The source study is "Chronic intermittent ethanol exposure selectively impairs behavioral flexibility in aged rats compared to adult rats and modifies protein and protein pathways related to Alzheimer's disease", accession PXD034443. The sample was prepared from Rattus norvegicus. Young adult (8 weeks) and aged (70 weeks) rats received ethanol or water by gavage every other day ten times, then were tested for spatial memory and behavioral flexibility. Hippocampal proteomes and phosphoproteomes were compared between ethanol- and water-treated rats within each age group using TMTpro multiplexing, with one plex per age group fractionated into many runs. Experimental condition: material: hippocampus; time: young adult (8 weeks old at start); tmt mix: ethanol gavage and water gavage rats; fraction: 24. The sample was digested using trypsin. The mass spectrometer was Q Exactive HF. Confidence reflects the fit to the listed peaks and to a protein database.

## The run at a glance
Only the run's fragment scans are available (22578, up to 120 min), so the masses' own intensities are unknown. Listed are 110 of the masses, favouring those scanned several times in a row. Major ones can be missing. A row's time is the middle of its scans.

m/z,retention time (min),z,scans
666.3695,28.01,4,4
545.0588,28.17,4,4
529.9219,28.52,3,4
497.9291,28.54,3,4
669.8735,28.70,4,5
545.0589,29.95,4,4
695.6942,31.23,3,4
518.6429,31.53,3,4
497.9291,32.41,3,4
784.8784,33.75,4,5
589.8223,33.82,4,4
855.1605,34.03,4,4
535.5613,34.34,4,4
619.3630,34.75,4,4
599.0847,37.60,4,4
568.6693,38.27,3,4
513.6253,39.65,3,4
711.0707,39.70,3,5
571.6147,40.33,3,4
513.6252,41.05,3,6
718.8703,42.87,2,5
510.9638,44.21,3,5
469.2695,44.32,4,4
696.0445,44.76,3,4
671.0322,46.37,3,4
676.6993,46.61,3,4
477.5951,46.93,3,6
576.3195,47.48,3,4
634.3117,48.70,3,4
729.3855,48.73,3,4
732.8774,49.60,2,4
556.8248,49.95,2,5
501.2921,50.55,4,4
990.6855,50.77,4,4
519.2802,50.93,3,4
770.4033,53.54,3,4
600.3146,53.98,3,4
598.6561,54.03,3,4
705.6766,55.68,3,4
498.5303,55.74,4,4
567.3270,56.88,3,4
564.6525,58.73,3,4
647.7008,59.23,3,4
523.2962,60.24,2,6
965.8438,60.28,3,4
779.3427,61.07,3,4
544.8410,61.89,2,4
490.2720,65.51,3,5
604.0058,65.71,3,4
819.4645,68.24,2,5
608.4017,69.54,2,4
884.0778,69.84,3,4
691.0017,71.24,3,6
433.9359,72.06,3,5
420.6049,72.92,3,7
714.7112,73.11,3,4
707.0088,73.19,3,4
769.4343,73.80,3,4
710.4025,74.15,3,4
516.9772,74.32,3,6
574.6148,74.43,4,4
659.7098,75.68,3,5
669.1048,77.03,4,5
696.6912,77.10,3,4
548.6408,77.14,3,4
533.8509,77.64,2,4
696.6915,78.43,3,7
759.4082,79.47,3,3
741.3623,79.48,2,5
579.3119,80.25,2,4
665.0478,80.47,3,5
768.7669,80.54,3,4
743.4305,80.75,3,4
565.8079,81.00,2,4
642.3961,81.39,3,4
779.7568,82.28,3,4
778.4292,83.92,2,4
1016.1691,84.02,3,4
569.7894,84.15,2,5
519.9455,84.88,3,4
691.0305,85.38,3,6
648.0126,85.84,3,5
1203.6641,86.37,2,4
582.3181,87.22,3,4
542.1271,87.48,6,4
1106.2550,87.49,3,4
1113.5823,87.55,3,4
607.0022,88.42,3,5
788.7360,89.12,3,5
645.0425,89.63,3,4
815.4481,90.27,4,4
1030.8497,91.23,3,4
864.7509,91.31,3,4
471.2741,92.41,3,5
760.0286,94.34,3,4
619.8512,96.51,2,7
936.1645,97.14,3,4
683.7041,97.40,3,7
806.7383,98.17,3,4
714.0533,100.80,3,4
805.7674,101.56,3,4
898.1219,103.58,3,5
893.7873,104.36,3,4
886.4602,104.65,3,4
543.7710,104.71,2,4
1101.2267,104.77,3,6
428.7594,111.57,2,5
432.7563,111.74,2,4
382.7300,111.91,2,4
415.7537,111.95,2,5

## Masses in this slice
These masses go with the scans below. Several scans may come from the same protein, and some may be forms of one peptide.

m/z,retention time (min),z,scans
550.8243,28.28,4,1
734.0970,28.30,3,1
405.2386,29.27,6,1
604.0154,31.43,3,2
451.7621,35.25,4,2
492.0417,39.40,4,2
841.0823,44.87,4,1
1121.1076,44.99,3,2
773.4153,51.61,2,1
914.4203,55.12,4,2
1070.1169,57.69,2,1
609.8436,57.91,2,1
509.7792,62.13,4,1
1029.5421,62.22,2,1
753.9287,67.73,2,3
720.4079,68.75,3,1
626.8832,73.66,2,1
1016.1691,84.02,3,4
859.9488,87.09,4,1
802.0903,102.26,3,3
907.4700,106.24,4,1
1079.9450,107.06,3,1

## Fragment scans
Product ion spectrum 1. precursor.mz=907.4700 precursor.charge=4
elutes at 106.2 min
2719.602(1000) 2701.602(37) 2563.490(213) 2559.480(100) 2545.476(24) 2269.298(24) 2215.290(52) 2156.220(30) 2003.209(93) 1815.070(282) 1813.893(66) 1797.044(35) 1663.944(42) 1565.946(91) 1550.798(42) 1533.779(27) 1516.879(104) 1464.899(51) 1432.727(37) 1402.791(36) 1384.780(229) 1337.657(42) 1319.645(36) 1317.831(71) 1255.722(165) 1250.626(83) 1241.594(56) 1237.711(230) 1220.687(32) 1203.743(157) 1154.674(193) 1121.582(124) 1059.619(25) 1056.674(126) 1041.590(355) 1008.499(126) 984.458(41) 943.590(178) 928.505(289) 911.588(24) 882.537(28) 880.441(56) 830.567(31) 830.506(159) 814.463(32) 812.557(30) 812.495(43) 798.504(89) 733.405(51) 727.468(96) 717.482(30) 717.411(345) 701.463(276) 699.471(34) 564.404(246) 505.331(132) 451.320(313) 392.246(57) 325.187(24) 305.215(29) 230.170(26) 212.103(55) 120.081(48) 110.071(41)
Assignment: (+304.21)-VLLSIC(+57.02)SLLTDC(+57.02)NPADPLVGSIATQYMTNR
Chance of being right: 0.60
Peak identities:
m/z 1241.594: y11
m/z 1550.798: y14
m/z 984.458: y8
m/z 699.471: b4-18
m/z 830.567: b5
m/z 717.482: b4
m/z 812.557: b5-18
m/z 305.215: cleaved tag
m/z 1533.779: y14-17
m/z 1059.619: b7-18

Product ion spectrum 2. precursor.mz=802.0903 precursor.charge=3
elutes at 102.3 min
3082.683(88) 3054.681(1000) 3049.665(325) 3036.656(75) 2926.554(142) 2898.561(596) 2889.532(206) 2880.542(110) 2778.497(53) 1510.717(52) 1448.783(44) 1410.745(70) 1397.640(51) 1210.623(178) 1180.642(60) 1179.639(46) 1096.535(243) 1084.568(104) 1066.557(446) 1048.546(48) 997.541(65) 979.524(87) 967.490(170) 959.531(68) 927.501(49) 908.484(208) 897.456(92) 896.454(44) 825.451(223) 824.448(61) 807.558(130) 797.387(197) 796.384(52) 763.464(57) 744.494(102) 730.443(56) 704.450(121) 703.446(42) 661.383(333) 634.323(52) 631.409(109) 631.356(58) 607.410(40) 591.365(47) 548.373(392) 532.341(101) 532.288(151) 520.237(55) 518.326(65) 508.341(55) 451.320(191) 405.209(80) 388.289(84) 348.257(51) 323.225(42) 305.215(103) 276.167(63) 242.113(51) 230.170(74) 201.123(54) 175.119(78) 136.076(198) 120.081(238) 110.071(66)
Assignment: (+304.21)-NLEYTASLLEAVYIDETR
Chance of being right: 0.90
Peak identities:
m/z 661.383: b3
m/z 136.076: imm(Y)
m/z 305.215: cleaved tag
m/z 532.341: b2
m/z 405.209: y3
m/z 175.119: y1
m/z 276.167: y2
m/z 824.448: b4
m/z 520.237: y4
m/z 796.384: y6

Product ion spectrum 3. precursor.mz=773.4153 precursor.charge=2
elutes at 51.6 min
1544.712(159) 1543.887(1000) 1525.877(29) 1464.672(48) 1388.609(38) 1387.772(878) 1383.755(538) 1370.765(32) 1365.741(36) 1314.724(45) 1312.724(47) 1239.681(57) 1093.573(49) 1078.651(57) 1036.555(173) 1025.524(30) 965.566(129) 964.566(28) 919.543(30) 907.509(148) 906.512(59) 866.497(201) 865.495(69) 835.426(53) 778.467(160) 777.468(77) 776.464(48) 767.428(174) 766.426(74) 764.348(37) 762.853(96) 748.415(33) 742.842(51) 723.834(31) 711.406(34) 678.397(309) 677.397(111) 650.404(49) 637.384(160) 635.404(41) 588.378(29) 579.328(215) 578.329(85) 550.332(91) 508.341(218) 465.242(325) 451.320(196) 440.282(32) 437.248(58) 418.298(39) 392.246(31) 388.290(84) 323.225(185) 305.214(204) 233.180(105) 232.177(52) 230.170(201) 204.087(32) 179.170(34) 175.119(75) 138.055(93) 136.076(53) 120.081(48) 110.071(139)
Assignment: (+304.21)-SQWEMEK(+304.21)
Chance of being right: 0.85
Peak identities:
m/z 678.397: a3
m/z 305.214: cleaved tag
m/z 451.320: y1
m/z 835.426: b4
m/z 711.406: y3
m/z 392.246: b1

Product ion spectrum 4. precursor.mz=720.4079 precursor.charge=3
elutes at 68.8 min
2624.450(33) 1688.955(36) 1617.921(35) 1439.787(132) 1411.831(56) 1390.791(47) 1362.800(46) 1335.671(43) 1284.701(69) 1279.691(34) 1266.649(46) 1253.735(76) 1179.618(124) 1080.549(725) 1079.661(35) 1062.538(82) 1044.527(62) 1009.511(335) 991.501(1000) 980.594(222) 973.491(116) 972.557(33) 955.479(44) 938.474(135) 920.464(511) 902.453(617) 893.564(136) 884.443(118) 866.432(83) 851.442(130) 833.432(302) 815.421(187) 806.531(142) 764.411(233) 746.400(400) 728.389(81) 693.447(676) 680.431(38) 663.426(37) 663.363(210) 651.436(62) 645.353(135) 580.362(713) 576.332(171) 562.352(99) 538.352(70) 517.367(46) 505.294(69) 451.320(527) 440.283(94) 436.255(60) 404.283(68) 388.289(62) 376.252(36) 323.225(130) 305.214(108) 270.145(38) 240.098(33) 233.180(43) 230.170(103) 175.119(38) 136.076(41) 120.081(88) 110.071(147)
Assignment: (+304.21)-AEASTSSAAVSSLIEK(+304.21)
Chance of being right: 0.99
Peak identities:
m/z 991.501: b8-18
m/z 1080.549: b9
m/z 580.362: y2
m/z 693.447: y3
m/z 451.320: y1
m/z 920.464: b7-18
m/z 746.400: b5-18
m/z 1009.511: b8
m/z 833.432: b6-18
m/z 764.411: b5
m/z 980.594: y6
m/z 663.363: b4
m/z 576.332: b3
m/z 806.531: y4
m/z 893.564: y5
m/z 645.353: b4-18
m/z 938.474: b7
m/z 851.442: b6
m/z 1179.618: b10
m/z 305.214: cleaved tag
m/z 562.352: y2-18
m/z 1062.538: b9-18
m/z 505.294: b2
m/z 1266.649: b11
m/z 1335.671: b12-18
m/z 376.252: b1
m/z 1079.661: y7

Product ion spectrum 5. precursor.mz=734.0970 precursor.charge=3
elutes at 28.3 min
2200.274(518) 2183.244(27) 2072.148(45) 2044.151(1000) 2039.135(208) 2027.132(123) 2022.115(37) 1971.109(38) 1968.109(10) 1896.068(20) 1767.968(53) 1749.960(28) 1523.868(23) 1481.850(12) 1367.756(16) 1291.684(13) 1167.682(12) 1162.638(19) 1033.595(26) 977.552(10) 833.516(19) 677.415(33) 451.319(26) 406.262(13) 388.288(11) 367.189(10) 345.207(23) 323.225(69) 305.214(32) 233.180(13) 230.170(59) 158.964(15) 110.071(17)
Assignment: (+304.21)-TAK(+304.21)EEAERPEK(+304.21)
Chance of being right: 0.90
Peak identities:
m/z 2200.274: prec
m/z 677.415: y3
m/z 305.214: cleaved tag
m/z 1749.960: b10
m/z 1033.595: y6
m/z 451.319: y1
m/z 1523.868: b8
m/z 833.516: y4
m/z 1162.638: y7
m/z 1367.756: b7
m/z 1291.684: y8
m/z 406.262: b1
m/z 1167.682: b5

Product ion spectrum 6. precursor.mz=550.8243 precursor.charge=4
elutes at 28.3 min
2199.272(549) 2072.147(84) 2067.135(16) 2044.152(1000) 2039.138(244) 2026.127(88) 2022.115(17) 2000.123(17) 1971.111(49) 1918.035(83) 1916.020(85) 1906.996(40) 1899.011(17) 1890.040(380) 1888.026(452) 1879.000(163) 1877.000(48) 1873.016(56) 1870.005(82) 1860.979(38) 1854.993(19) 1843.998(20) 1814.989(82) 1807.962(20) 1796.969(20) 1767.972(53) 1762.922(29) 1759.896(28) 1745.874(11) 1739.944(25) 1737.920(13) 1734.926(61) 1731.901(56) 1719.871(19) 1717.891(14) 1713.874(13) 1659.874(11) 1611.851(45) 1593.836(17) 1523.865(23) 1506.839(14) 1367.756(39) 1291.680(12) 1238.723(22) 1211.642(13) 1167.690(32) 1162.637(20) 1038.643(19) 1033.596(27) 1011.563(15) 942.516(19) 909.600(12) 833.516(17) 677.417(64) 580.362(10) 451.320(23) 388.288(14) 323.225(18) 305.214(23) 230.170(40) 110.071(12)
Same neutral mass as scan 5, in a different charge state and at about the same time. Shared peaks include scan 5's b7, b8, y1, y3, y4, y6, y7 and y8.
Assignment: (+304.21)-TAK(+304.21)EEAERPEK(+304.21)
Chance of being right: 0.90
Peak identities:
m/z 677.417: y3
m/z 1367.756: b7
m/z 1167.690: b5
m/z 1033.596: y6
m/z 451.320: y1
m/z 1523.865: b8
m/z 305.214: cleaved tag
m/z 1238.723: b6
m/z 1162.637: y7
m/z 1038.643: b4
m/z 833.516: y4
m/z 1506.839: b8-17
m/z 909.600: b3
m/z 1291.680: y8
m/z 580.362: y2

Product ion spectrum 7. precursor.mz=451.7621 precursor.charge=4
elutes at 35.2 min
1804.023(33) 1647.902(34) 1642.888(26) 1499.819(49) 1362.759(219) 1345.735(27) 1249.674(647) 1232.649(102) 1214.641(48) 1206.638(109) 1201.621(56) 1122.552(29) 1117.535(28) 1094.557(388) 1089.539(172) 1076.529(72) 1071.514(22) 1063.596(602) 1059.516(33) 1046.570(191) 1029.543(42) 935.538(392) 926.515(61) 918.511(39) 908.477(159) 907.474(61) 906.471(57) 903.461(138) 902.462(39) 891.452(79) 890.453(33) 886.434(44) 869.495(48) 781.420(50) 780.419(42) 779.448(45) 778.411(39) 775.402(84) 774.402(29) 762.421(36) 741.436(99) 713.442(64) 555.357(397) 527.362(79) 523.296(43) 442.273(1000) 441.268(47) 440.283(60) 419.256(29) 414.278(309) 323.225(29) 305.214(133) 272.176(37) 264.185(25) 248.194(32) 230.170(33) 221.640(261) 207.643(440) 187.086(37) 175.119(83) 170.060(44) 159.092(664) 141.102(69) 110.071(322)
Assignment: not identified

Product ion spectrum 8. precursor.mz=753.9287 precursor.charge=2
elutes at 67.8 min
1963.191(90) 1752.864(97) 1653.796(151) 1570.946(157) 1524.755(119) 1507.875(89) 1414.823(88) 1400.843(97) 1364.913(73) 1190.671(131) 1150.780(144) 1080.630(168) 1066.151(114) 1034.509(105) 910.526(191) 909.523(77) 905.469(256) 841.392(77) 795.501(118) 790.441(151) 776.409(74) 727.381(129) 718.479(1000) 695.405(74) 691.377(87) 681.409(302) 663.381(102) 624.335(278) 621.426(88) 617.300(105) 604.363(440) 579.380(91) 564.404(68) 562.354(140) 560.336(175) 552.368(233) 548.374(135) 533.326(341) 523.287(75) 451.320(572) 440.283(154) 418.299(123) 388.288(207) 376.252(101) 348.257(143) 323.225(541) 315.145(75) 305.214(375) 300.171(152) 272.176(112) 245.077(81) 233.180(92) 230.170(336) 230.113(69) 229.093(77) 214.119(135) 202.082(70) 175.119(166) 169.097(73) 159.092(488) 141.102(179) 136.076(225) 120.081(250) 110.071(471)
Assignment: no reliable match

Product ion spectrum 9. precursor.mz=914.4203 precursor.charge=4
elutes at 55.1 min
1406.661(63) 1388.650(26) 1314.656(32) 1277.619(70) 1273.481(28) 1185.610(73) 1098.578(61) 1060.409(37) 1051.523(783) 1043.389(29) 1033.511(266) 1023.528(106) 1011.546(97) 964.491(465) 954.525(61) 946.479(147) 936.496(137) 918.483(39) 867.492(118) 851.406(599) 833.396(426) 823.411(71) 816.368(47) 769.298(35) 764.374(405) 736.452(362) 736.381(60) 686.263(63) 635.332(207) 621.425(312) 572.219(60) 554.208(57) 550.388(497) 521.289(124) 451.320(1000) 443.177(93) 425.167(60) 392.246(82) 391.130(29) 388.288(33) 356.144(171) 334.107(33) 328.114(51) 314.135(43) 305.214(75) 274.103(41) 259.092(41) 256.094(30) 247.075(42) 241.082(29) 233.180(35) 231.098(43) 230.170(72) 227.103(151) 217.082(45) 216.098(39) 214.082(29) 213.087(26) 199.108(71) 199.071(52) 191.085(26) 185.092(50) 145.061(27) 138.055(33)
Assignment: (+304.21)-SENESLSPEESENTTGDTEESSGSMDAVK(+304.21)
Chance of being right: 0.99
Peak identities:
m/z 451.320: y1
m/z 1051.523: b7
m/z 851.406: b5
m/z 550.388: y2
m/z 964.491: b6
m/z 833.396: b5-18
m/z 764.374: b4
m/z 736.452: y4
m/z 621.425: y3
m/z 1033.511: b7-18
m/z 635.332: b3
m/z 356.144: int PEE
m/z 227.103: int PE
m/z 946.479: b6-18
m/z 936.496: a6
m/z 521.289: b2
m/z 867.492: y5
m/z 1023.528: a7
m/z 1011.546: y7
m/z 443.177: int SPEE
m/z 392.246: b1
m/z 305.214: cleaved tag
m/z 1185.610: y9
m/z 823.411: a5
m/z 199.108: int PE-28
m/z 1277.619: b9
m/z 1406.661: b10
m/z 686.263: int PEESEN
m/z 1098.578: y8
m/z 954.525: y6
m/z 572.219: int PEESE
m/z 736.381: a4
m/z 199.071: int ES-18
m/z 185.092: int SP
m/z 217.082: int ES
m/z 231.098: int TE
m/z 314.135: int SPE
m/z 247.075: int MD
m/z 259.092: int EE
m/z 274.103: int TGD
m/z 216.098: int NT
m/z 334.107: int SMD
m/z 1314.656: y10
m/z 256.094: int TGD-18
m/z 241.082: int EE-18
m/z 391.130: int GSMD
m/z 145.061: int SG
m/z 1388.650: b10-18
m/z 213.087: int TE-18

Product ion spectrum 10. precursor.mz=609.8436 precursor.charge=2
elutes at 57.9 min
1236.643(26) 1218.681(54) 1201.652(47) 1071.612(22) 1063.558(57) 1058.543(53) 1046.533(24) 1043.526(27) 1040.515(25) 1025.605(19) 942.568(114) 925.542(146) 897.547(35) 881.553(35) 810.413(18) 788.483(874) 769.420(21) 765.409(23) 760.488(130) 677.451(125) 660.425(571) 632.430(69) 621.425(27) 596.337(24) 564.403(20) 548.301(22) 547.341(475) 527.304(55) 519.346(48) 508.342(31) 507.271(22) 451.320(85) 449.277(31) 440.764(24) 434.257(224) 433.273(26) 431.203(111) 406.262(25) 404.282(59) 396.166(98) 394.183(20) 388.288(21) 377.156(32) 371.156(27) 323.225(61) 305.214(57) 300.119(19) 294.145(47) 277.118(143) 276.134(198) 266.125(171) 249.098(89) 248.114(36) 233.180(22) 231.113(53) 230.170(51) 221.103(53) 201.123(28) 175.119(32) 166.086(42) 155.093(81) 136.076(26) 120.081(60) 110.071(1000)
Assignment: (+304.21)-ELLQHQF
Chance of being right: 0.98
Peak identities:
m/z 110.071: imm(H)
m/z 788.483: b4
m/z 660.425: b3
m/z 547.341: b2
m/z 434.257: b1
m/z 276.134: y2-18
m/z 266.125: int QH
m/z 925.542: b5
m/z 277.118: y2-17
m/z 760.488: a4
m/z 431.203: y3
m/z 632.430: a3
m/z 120.081: imm(F)
m/z 305.214: cleaved tag
m/z 527.304: b6^2
m/z 1218.681: prec
m/z 519.346: a2
m/z 294.145: y2
m/z 166.086: y1
m/z 897.547: a5
m/z 406.262: a1
m/z 507.271: int LQHQ
m/z 394.183: int QHQ

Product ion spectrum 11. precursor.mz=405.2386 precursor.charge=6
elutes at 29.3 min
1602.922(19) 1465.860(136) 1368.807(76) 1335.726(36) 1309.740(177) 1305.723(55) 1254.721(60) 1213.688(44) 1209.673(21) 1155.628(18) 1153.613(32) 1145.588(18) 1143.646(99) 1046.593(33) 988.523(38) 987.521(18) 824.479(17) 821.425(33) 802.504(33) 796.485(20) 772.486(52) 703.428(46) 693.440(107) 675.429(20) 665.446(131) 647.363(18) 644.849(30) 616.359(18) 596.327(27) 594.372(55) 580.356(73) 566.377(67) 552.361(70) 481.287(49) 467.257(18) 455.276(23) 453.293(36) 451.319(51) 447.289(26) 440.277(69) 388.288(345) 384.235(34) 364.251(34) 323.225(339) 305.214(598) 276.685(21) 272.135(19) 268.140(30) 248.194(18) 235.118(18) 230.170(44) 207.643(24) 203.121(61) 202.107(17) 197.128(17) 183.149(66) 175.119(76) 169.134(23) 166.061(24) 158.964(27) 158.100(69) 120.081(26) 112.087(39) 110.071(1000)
Assignment: no confident match

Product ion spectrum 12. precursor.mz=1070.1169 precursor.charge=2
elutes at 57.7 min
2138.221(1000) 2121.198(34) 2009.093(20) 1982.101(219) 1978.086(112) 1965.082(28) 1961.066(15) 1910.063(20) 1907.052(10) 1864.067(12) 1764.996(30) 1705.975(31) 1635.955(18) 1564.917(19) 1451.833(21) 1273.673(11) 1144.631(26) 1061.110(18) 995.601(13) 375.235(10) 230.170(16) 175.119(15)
Assignment: (+304.21)-EK(+304.21)ESLQQLAEVTR
Chance of being right: 0.90
Peak identities:
m/z 1705.975: y12
m/z 1764.996: b10
m/z 1144.631: y10
m/z 1451.833: b7
m/z 1564.917: b8
m/z 1635.955: b9
m/z 1061.110: prec-18^2
m/z 175.119: y1
m/z 995.601: b3
m/z 1864.067: b11
m/z 1273.673: y11
m/z 375.235: y3

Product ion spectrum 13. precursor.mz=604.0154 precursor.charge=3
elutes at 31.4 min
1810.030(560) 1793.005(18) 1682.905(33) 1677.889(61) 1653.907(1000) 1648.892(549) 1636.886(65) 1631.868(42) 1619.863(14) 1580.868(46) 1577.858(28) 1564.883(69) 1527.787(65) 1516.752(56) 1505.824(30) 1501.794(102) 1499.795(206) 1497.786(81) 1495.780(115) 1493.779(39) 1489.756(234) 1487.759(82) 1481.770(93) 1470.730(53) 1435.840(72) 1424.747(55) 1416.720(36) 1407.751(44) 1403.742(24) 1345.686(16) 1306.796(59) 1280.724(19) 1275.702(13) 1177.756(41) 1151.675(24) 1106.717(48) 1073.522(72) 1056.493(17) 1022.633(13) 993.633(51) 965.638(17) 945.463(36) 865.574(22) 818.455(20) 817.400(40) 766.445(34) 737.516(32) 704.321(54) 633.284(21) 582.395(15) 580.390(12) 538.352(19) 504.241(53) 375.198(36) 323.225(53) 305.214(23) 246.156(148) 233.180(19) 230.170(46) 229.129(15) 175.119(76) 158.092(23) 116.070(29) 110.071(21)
Assignment: (+304.21)-K(+304.21)QQLAEEEAR
Chance of being right: 0.99
Peak identities:
m/z 1810.030: prec
m/z 246.156: y2
m/z 175.119: y1
m/z 1073.522: y9
m/z 1435.840: b7
m/z 1564.883: b8
m/z 1306.796: b6
m/z 704.321: y6
m/z 504.241: y4
m/z 993.633: b3
m/z 1106.717: b4
m/z 1177.756: b5
m/z 817.400: y7
m/z 375.198: y3
m/z 945.463: y8
m/z 737.516: b1
m/z 158.092: y1-17
m/z 305.214: cleaved tag
m/z 865.574: b2
m/z 633.284: y5
m/z 818.455: b9^2
m/z 1056.493: y9-17
m/z 965.638: a3
m/z 229.129: y2-17

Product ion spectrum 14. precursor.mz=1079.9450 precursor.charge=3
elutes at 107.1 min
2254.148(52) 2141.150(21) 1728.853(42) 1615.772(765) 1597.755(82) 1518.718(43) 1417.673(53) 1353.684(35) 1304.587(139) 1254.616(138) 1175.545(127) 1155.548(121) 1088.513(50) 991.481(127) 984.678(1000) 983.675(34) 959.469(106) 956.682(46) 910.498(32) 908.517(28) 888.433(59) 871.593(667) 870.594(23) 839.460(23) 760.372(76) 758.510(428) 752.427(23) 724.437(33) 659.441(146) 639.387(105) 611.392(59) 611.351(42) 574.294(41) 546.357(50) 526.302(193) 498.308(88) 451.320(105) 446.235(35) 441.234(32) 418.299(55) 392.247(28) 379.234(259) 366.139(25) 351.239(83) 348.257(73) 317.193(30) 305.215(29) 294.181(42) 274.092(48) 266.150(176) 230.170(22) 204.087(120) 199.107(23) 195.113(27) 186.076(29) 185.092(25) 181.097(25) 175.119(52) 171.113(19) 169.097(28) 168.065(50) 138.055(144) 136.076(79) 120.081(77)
Assignment: (+304.21)-LQLVLLPPALFIPTLESEAQWQEAAR
Chance of being right: 0.99
Peak identities:
m/z 984.678: b6
m/z 1615.772: y14
m/z 871.593: b5
m/z 758.510: b4
m/z 379.234: int LPPA
m/z 526.302: int PPALF
m/z 266.150: int PPA
m/z 659.441: b3
m/z 1304.587: y11
m/z 1175.545: y10
m/z 959.469: y8
m/z 639.387: int PPALFI
m/z 1597.755: y14-18
m/z 120.081: imm(F)
m/z 760.372: y6
m/z 888.433: y7
m/z 418.299: b1
m/z 1417.673: y12
m/z 175.119: y1
m/z 2254.148: y20
m/z 1088.513: y9
m/z 546.357: b2
m/z 956.682: a6
m/z 1518.718: y13
m/z 1728.853: y15
m/z 574.294: y5
m/z 446.235: y4
m/z 441.234: int PTLE
m/z 317.193: y3
m/z 305.215: cleaved tag
m/z 169.097: int PA
m/z 195.113: int PP
m/z 181.097: int PT-18
m/z 199.107: int PT
m/z 171.113: int PT-28

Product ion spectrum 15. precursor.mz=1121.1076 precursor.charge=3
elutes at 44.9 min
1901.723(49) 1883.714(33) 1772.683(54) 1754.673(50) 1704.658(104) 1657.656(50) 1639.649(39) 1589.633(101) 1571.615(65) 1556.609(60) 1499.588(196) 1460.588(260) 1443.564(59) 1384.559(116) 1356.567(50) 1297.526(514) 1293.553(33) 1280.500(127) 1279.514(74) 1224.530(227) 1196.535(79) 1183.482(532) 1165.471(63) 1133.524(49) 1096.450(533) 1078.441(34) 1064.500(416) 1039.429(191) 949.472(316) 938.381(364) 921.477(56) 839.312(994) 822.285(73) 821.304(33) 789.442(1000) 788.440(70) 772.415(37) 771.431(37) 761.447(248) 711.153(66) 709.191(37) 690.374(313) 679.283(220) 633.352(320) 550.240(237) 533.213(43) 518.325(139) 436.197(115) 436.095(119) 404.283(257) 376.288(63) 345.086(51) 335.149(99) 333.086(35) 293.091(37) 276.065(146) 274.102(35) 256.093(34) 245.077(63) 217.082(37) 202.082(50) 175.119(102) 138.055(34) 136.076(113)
Assignment: (+304.21)-VNDGVC(+57.02)DC(+57.02)C(+57.02)DGTDEYNSGTVC(+57.02)ENTC(+57.02)R
Chance of being right: 0.99
Peak identities:
m/z 789.442: b5
m/z 839.312: y6
m/z 1096.450: y9
m/z 1183.482: y10
m/z 1297.526: y11
m/z 1064.500: b7
m/z 938.381: y7
m/z 633.352: b3
m/z 949.472: b6
m/z 690.374: b4
m/z 1460.588: y12
m/z 404.283: b1
m/z 761.447: a5
m/z 550.240: y4
m/z 1224.530: b8
m/z 679.283: y5
m/z 1499.588: b10
m/z 1039.429: y8
m/z 276.065: int C(+57.02)D
m/z 518.325: b2
m/z 1280.500: y11-17
m/z 436.095: int C(+57.02)DC(+57.02)
m/z 1384.559: b9
m/z 436.197: y3
m/z 136.076: imm(Y)
m/z 1704.658: y14
m/z 175.119: y1
m/z 1589.633: y13
m/z 335.149: y2
m/z 1196.535: a8
m/z 1279.514: y11-18
m/z 822.285: y6-17
m/z 1571.615: y13-18
m/z 376.288: a1
m/z 1165.471: y10-18
m/z 245.077: int DE
m/z 1556.609: b11
m/z 1443.564: y12-17
m/z 921.477: a6
m/z 1772.683: b13
m/z 202.082: int NS
m/z 1356.567: a9
m/z 1657.656: b12
m/z 1754.673: b13-18
m/z 1901.723: b14
m/z 533.213: y4-17
m/z 1639.649: b12-18
m/z 771.431: b5-18
m/z 217.082: int TD
m/z 772.415: b5-17
m/z 333.086: int C(+57.02)DG
m/z 274.102: int DGT
m/z 256.093: int DGT-18
m/z 1078.441: y9-18
m/z 821.304: y6-18
m/z 1883.714: b14-18

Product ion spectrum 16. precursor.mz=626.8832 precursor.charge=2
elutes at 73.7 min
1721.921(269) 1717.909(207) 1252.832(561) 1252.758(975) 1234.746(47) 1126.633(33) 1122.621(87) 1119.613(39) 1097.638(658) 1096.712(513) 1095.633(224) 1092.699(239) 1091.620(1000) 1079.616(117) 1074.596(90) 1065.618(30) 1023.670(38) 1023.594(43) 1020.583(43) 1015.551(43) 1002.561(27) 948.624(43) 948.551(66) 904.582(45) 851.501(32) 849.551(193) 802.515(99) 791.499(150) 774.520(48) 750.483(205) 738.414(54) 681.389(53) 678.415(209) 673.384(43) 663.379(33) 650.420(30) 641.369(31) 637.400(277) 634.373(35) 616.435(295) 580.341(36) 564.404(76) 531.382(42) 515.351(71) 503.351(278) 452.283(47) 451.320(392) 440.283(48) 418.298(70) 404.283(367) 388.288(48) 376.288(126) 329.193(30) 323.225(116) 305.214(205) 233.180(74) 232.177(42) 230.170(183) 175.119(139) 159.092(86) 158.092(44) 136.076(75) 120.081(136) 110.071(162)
Assignment: (+304.21)-PLYILSSR
Chance of being right: 0.85
Peak identities:
m/z 1252.758: prec
m/z 678.415: b3
m/z 305.214: cleaved tag
m/z 791.499: b4
m/z 175.119: y1
m/z 136.076: imm(Y)
m/z 515.351: b2
m/z 738.414: y6
m/z 904.582: b5
m/z 158.092: y1-17
m/z 851.501: y7
m/z 650.420: a3

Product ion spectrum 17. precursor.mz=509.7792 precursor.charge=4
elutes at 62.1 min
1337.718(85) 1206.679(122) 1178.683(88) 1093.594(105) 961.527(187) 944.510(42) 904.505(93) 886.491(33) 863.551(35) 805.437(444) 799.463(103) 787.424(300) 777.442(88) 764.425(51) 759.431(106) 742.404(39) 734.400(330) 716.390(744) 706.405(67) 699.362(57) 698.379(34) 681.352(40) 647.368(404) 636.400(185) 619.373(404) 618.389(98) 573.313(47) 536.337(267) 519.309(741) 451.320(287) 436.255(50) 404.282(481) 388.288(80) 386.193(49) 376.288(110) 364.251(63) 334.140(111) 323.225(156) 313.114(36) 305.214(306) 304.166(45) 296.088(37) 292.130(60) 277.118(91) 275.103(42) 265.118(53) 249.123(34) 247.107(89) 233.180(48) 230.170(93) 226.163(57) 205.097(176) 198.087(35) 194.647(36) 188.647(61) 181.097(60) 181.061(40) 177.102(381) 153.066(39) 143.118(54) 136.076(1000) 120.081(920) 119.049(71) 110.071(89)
Assignment: (+304.21)-VDQSAVGFEYQGK(+304.21)
Chance of being right: 0.99
Peak identities:
m/z 136.076: imm(Y)
m/z 120.081: imm(F)
m/z 716.390: b4-18
m/z 519.309: b2
m/z 404.282: b1
m/z 805.437: b5
m/z 619.373: a3
m/z 647.368: b3
m/z 177.102: int GF-28
m/z 734.400: b4
m/z 305.214: cleaved tag
m/z 787.424: b5-18
m/z 451.320: y1
m/z 961.527: b7
m/z 636.400: y3
m/z 205.097: int GF
m/z 334.140: int GFE
m/z 376.288: a1
m/z 799.463: y4
m/z 618.389: y3-18
m/z 904.505: b6
m/z 277.118: int FE
m/z 777.442: a5
m/z 706.405: a4
m/z 292.130: int YQ
m/z 226.163: y1^2
m/z 304.166: int VGF
m/z 249.123: int FE-28
m/z 886.491: b6-18

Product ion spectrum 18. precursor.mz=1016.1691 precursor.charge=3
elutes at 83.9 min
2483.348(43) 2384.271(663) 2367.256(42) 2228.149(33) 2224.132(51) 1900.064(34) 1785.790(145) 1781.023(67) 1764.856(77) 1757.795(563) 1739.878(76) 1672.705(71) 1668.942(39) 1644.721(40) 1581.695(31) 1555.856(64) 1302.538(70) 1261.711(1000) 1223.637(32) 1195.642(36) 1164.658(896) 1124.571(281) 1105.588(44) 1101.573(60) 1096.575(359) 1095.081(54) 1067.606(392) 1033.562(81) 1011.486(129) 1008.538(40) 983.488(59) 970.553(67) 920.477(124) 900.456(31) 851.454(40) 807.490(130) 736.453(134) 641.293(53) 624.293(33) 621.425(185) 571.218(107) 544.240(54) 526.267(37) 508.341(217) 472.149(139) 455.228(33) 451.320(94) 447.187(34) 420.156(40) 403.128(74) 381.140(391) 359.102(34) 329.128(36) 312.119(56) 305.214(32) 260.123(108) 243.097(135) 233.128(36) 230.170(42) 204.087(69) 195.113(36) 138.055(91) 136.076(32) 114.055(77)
Assignment: (+42.01)-AEC(+57.02)C(+57.02)VPVC(+57.02)QRPIC(+57.02)IPPPYADLGK(+304.21)
Chance of being right: 0.99
Peak identities:
m/z 1261.711: y9
m/z 1164.658: y8
m/z 1757.795: a14
m/z 1067.606: y7
m/z 508.341: y2
m/z 621.425: y3
m/z 1785.790: b14
m/z 243.097: b2
m/z 736.453: y4
m/z 807.490: y5
m/z 451.320: y1
m/z 114.055: b1
m/z 403.128: b3
m/z 1672.705: b13
m/z 1302.538: b10
m/z 970.553: y6
m/z 544.240: int PPYAD
m/z 1095.081: y16^2
m/z 641.293: int PPPYAD
m/z 2367.256: y18-18
m/z 1644.721: a13
m/z 526.267: int PPPYA
m/z 195.113: int PP
m/z 447.187: int PYAD
m/z 455.228: int PPPY
m/z 136.076: imm(Y)
m/z 305.214: cleaved tag

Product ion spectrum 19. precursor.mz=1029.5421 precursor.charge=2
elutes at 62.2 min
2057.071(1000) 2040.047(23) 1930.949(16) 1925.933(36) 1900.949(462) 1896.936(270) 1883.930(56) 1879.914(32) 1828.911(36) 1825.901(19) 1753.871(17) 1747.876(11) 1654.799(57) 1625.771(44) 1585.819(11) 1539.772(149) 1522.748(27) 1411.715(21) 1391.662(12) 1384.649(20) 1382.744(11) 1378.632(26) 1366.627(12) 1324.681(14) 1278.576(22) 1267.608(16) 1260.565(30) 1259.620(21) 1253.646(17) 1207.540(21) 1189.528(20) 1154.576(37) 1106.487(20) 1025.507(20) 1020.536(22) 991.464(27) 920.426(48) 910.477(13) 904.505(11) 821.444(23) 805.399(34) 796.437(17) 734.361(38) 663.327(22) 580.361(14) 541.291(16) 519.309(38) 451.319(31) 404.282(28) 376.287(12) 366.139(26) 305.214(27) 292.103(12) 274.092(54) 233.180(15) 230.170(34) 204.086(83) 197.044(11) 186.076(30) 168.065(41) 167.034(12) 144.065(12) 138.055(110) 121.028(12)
Assignment: (+304.21)-VDQSAVGFEYQGK(+304.21) + a sodium ion in place of a proton (+21.982 Da) (site open)
Chance of being right: 0.40
Peak identities:
m/z 1539.772: y11
m/z 1654.799: y12
m/z 519.309: b2
m/z 1154.576: y7
m/z 451.319: y1
m/z 404.282: b1
m/z 305.214: cleaved tag
m/z 1522.748: y11-17
m/z 1020.536: prec-18^2
m/z 1259.620: b9
m/z 1411.715: y10
m/z 1253.646: y8
m/z 1324.681: y9
m/z 376.287: a1
m/z 904.505: b6

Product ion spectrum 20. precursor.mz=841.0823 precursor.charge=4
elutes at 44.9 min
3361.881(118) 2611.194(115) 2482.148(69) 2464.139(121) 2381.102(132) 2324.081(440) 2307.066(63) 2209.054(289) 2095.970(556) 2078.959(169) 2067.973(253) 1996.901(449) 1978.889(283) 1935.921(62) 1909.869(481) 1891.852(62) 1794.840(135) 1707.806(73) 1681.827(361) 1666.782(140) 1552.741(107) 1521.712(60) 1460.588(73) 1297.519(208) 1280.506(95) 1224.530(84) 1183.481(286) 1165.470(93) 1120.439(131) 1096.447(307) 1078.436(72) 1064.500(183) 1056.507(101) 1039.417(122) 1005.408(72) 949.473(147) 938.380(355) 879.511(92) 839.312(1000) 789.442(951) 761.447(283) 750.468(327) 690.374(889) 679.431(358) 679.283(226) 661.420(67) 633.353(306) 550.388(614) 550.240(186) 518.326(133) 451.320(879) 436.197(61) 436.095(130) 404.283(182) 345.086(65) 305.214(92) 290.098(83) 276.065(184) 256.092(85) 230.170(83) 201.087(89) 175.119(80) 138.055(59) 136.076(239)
The same neutral mass as scan 15, in a different charge state and at about the same time. The peaks in common include that scan's y4, y5, y6, y7, y9, y10, y11 and y12.
Assignment: (+304.21)-VNDGVC(+57.02)DC(+57.02)C(+57.02)DGTDEYNSGTVC(+57.02)ENTC(+57.02)R
Chance of being right: 0.99
Peak identities:
m/z 839.312: y6
m/z 789.442: b5
m/z 690.374: b4
m/z 938.380: y7
m/z 1096.447: y9
m/z 633.353: b3
m/z 1183.481: y10
m/z 761.447: a5
m/z 136.076: imm(Y)
m/z 679.283: y5
m/z 1297.519: y11
m/z 550.240: y4
m/z 276.065: int C(+57.02)D
m/z 1064.500: b7
m/z 404.283: b1
m/z 949.473: b6
m/z 518.326: b2
m/z 436.095: int C(+57.02)DC(+57.02)
m/z 1280.506: y11-17
m/z 1165.470: y10-18
m/z 305.214: cleaved tag
m/z 1224.530: b8
m/z 175.119: y1
m/z 1460.588: y12
m/z 1078.436: y9-18
m/z 436.197: y3

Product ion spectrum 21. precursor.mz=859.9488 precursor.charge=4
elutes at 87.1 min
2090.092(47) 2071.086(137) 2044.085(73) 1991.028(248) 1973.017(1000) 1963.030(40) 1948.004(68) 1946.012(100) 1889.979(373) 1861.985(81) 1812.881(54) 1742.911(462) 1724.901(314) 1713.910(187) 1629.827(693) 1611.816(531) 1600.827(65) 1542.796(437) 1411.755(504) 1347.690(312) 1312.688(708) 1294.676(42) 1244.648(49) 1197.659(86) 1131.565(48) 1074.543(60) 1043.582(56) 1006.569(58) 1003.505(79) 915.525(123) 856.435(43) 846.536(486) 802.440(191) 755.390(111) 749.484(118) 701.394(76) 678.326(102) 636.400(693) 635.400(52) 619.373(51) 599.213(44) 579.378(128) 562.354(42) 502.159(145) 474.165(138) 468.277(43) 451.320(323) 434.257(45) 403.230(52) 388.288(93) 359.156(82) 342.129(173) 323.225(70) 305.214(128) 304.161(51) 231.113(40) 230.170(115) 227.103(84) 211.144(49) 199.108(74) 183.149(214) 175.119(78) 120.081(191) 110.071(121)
Assignment: (+304.21)-EEDSK(+304.21)DVMSLFTVPEDC(+57.02)PIGQK(+304.21)
Chance of being right: 0.99
Peak identities:
m/z 1973.017: b12-18
m/z 1312.688: b6
m/z 636.400: y3
m/z 1629.827: b9
m/z 1611.816: b9-18
m/z 1411.755: b7
m/z 846.536: y5
m/z 1742.911: b10
m/z 1542.796: b8
m/z 1889.979: b11
m/z 451.320: y1
m/z 1724.901: b10-18
m/z 1347.690: y9
m/z 1991.028: b12
m/z 183.149: int PI-28
m/z 120.081: imm(F)
m/z 342.129: int PED
m/z 502.159: int PEDC(+57.02)
m/z 305.214: cleaved tag
m/z 579.378: y2
m/z 749.484: y4
m/z 678.326: b3
m/z 1197.659: b5
m/z 227.103: int PE
m/z 1861.985: a11
m/z 199.108: int PE-28
m/z 1006.569: y6
m/z 619.373: y3-17
m/z 211.144: int PI
m/z 2090.092: b13
m/z 434.257: b1
m/z 599.213: int PEDC(+57.02)P
m/z 1294.676: b6-18
m/z 562.354: y2-17
m/z 1963.030: a12

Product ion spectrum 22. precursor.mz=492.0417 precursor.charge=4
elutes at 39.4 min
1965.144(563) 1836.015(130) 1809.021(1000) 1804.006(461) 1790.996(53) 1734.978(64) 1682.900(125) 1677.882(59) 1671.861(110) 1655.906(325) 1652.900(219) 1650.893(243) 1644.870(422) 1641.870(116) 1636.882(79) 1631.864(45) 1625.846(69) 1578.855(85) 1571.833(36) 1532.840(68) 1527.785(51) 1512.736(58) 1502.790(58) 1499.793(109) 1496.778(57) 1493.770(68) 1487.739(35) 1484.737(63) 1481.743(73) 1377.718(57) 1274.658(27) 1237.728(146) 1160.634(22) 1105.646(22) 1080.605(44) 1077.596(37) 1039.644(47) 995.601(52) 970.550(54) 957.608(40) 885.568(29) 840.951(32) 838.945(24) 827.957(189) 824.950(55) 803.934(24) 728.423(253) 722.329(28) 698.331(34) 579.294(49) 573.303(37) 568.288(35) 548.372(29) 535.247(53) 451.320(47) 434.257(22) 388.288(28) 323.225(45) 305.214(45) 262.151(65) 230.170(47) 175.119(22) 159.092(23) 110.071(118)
Assignment: no peptide assigned

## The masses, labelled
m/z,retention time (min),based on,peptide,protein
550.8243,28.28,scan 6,(+304.21)-TAK(+304.21)EEAERPEK(+304.21),Prkcsh
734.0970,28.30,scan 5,(+304.21)-TAK(+304.21)EEAERPEK(+304.21),Prkcsh
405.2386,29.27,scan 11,unassigned,-
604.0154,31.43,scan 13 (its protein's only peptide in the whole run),(+304.21)-K(+304.21)QQLAEEEAR,Inf2 (rests on one peptide)
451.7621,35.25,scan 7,unassigned,-
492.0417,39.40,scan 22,unassigned,-
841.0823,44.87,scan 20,(+304.21)-VNDGVC(+57.02)DC(+57.02)C(+57.02)DGTDEYNSGTVC(+57.02)ENTC(+57.02)R,Prkcsh
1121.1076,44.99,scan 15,(+304.21)-VNDGVC(+57.02)DC(+57.02)C(+57.02)DGTDEYNSGTVC(+57.02)ENTC(+57.02)R,Prkcsh
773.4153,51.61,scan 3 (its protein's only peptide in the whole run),(+304.21)-SQWEMEK(+304.21),Dzip3 (rests on one peptide)
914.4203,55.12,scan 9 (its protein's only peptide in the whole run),(+304.21)-SENESLSPEESENTTGDTEESSGSMDAVK(+304.21),Setd3 (rests on one peptide)
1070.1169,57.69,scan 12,(+304.21)-EK(+304.21)ESLQQLAEVTR,Prkcsh
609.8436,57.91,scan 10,(+304.21)-ELLQHQF,Pak1
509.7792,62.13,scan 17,(+304.21)-VDQSAVGFEYQGK(+304.21),Cttn
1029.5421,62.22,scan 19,"(+304.21)-VDQSAVGFEYQGK(+304.21) plus a sodium ion in place of a proton (+21.982 Da), site not determined (only a guess)","Cttn, if the peptide is right"
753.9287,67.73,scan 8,unassigned,-
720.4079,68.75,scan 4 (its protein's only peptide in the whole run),(+304.21)-AEASTSSAAVSSLIEK(+304.21),Fgd1 (rests on one peptide)
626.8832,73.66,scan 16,(+304.21)-PLYILSSR,Prkcsh
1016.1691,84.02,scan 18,(+42.01)-AEC(+57.02)C(+57.02)VPVC(+57.02)QRPIC(+57.02)IPPPYADLGK(+304.21),Vdac2
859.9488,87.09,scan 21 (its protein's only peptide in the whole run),(+304.21)-EEDSK(+304.21)DVMSLFTVPEDC(+57.02)PIGQK(+304.21),Ampd3 (rests on one peptide)
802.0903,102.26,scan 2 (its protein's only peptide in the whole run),(+304.21)-NLEYTASLLEAVYIDETR,Pde1b (rests on one peptide)
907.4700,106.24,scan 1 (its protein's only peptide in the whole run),(+304.21)-VLLSIC(+57.02)SLLTDC(+57.02)NPADPLVGSIATQYMTNR (uncertain),"Ube2e1, if the peptide is right (rests on one peptide)"
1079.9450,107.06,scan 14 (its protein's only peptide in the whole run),(+304.21)-LQLVLLPPALFIPTLESEAQWQEAAR,Dpp9 (rests on one peptide)

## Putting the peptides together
- Scans 5, 6, 12, 15, 16 and 20: 4 peptides of Glucosidase 2 subunit beta (Prkcsh, F7EM53). These scans cover residues 83-116, 122-134 and 177-187 of its 525 residues.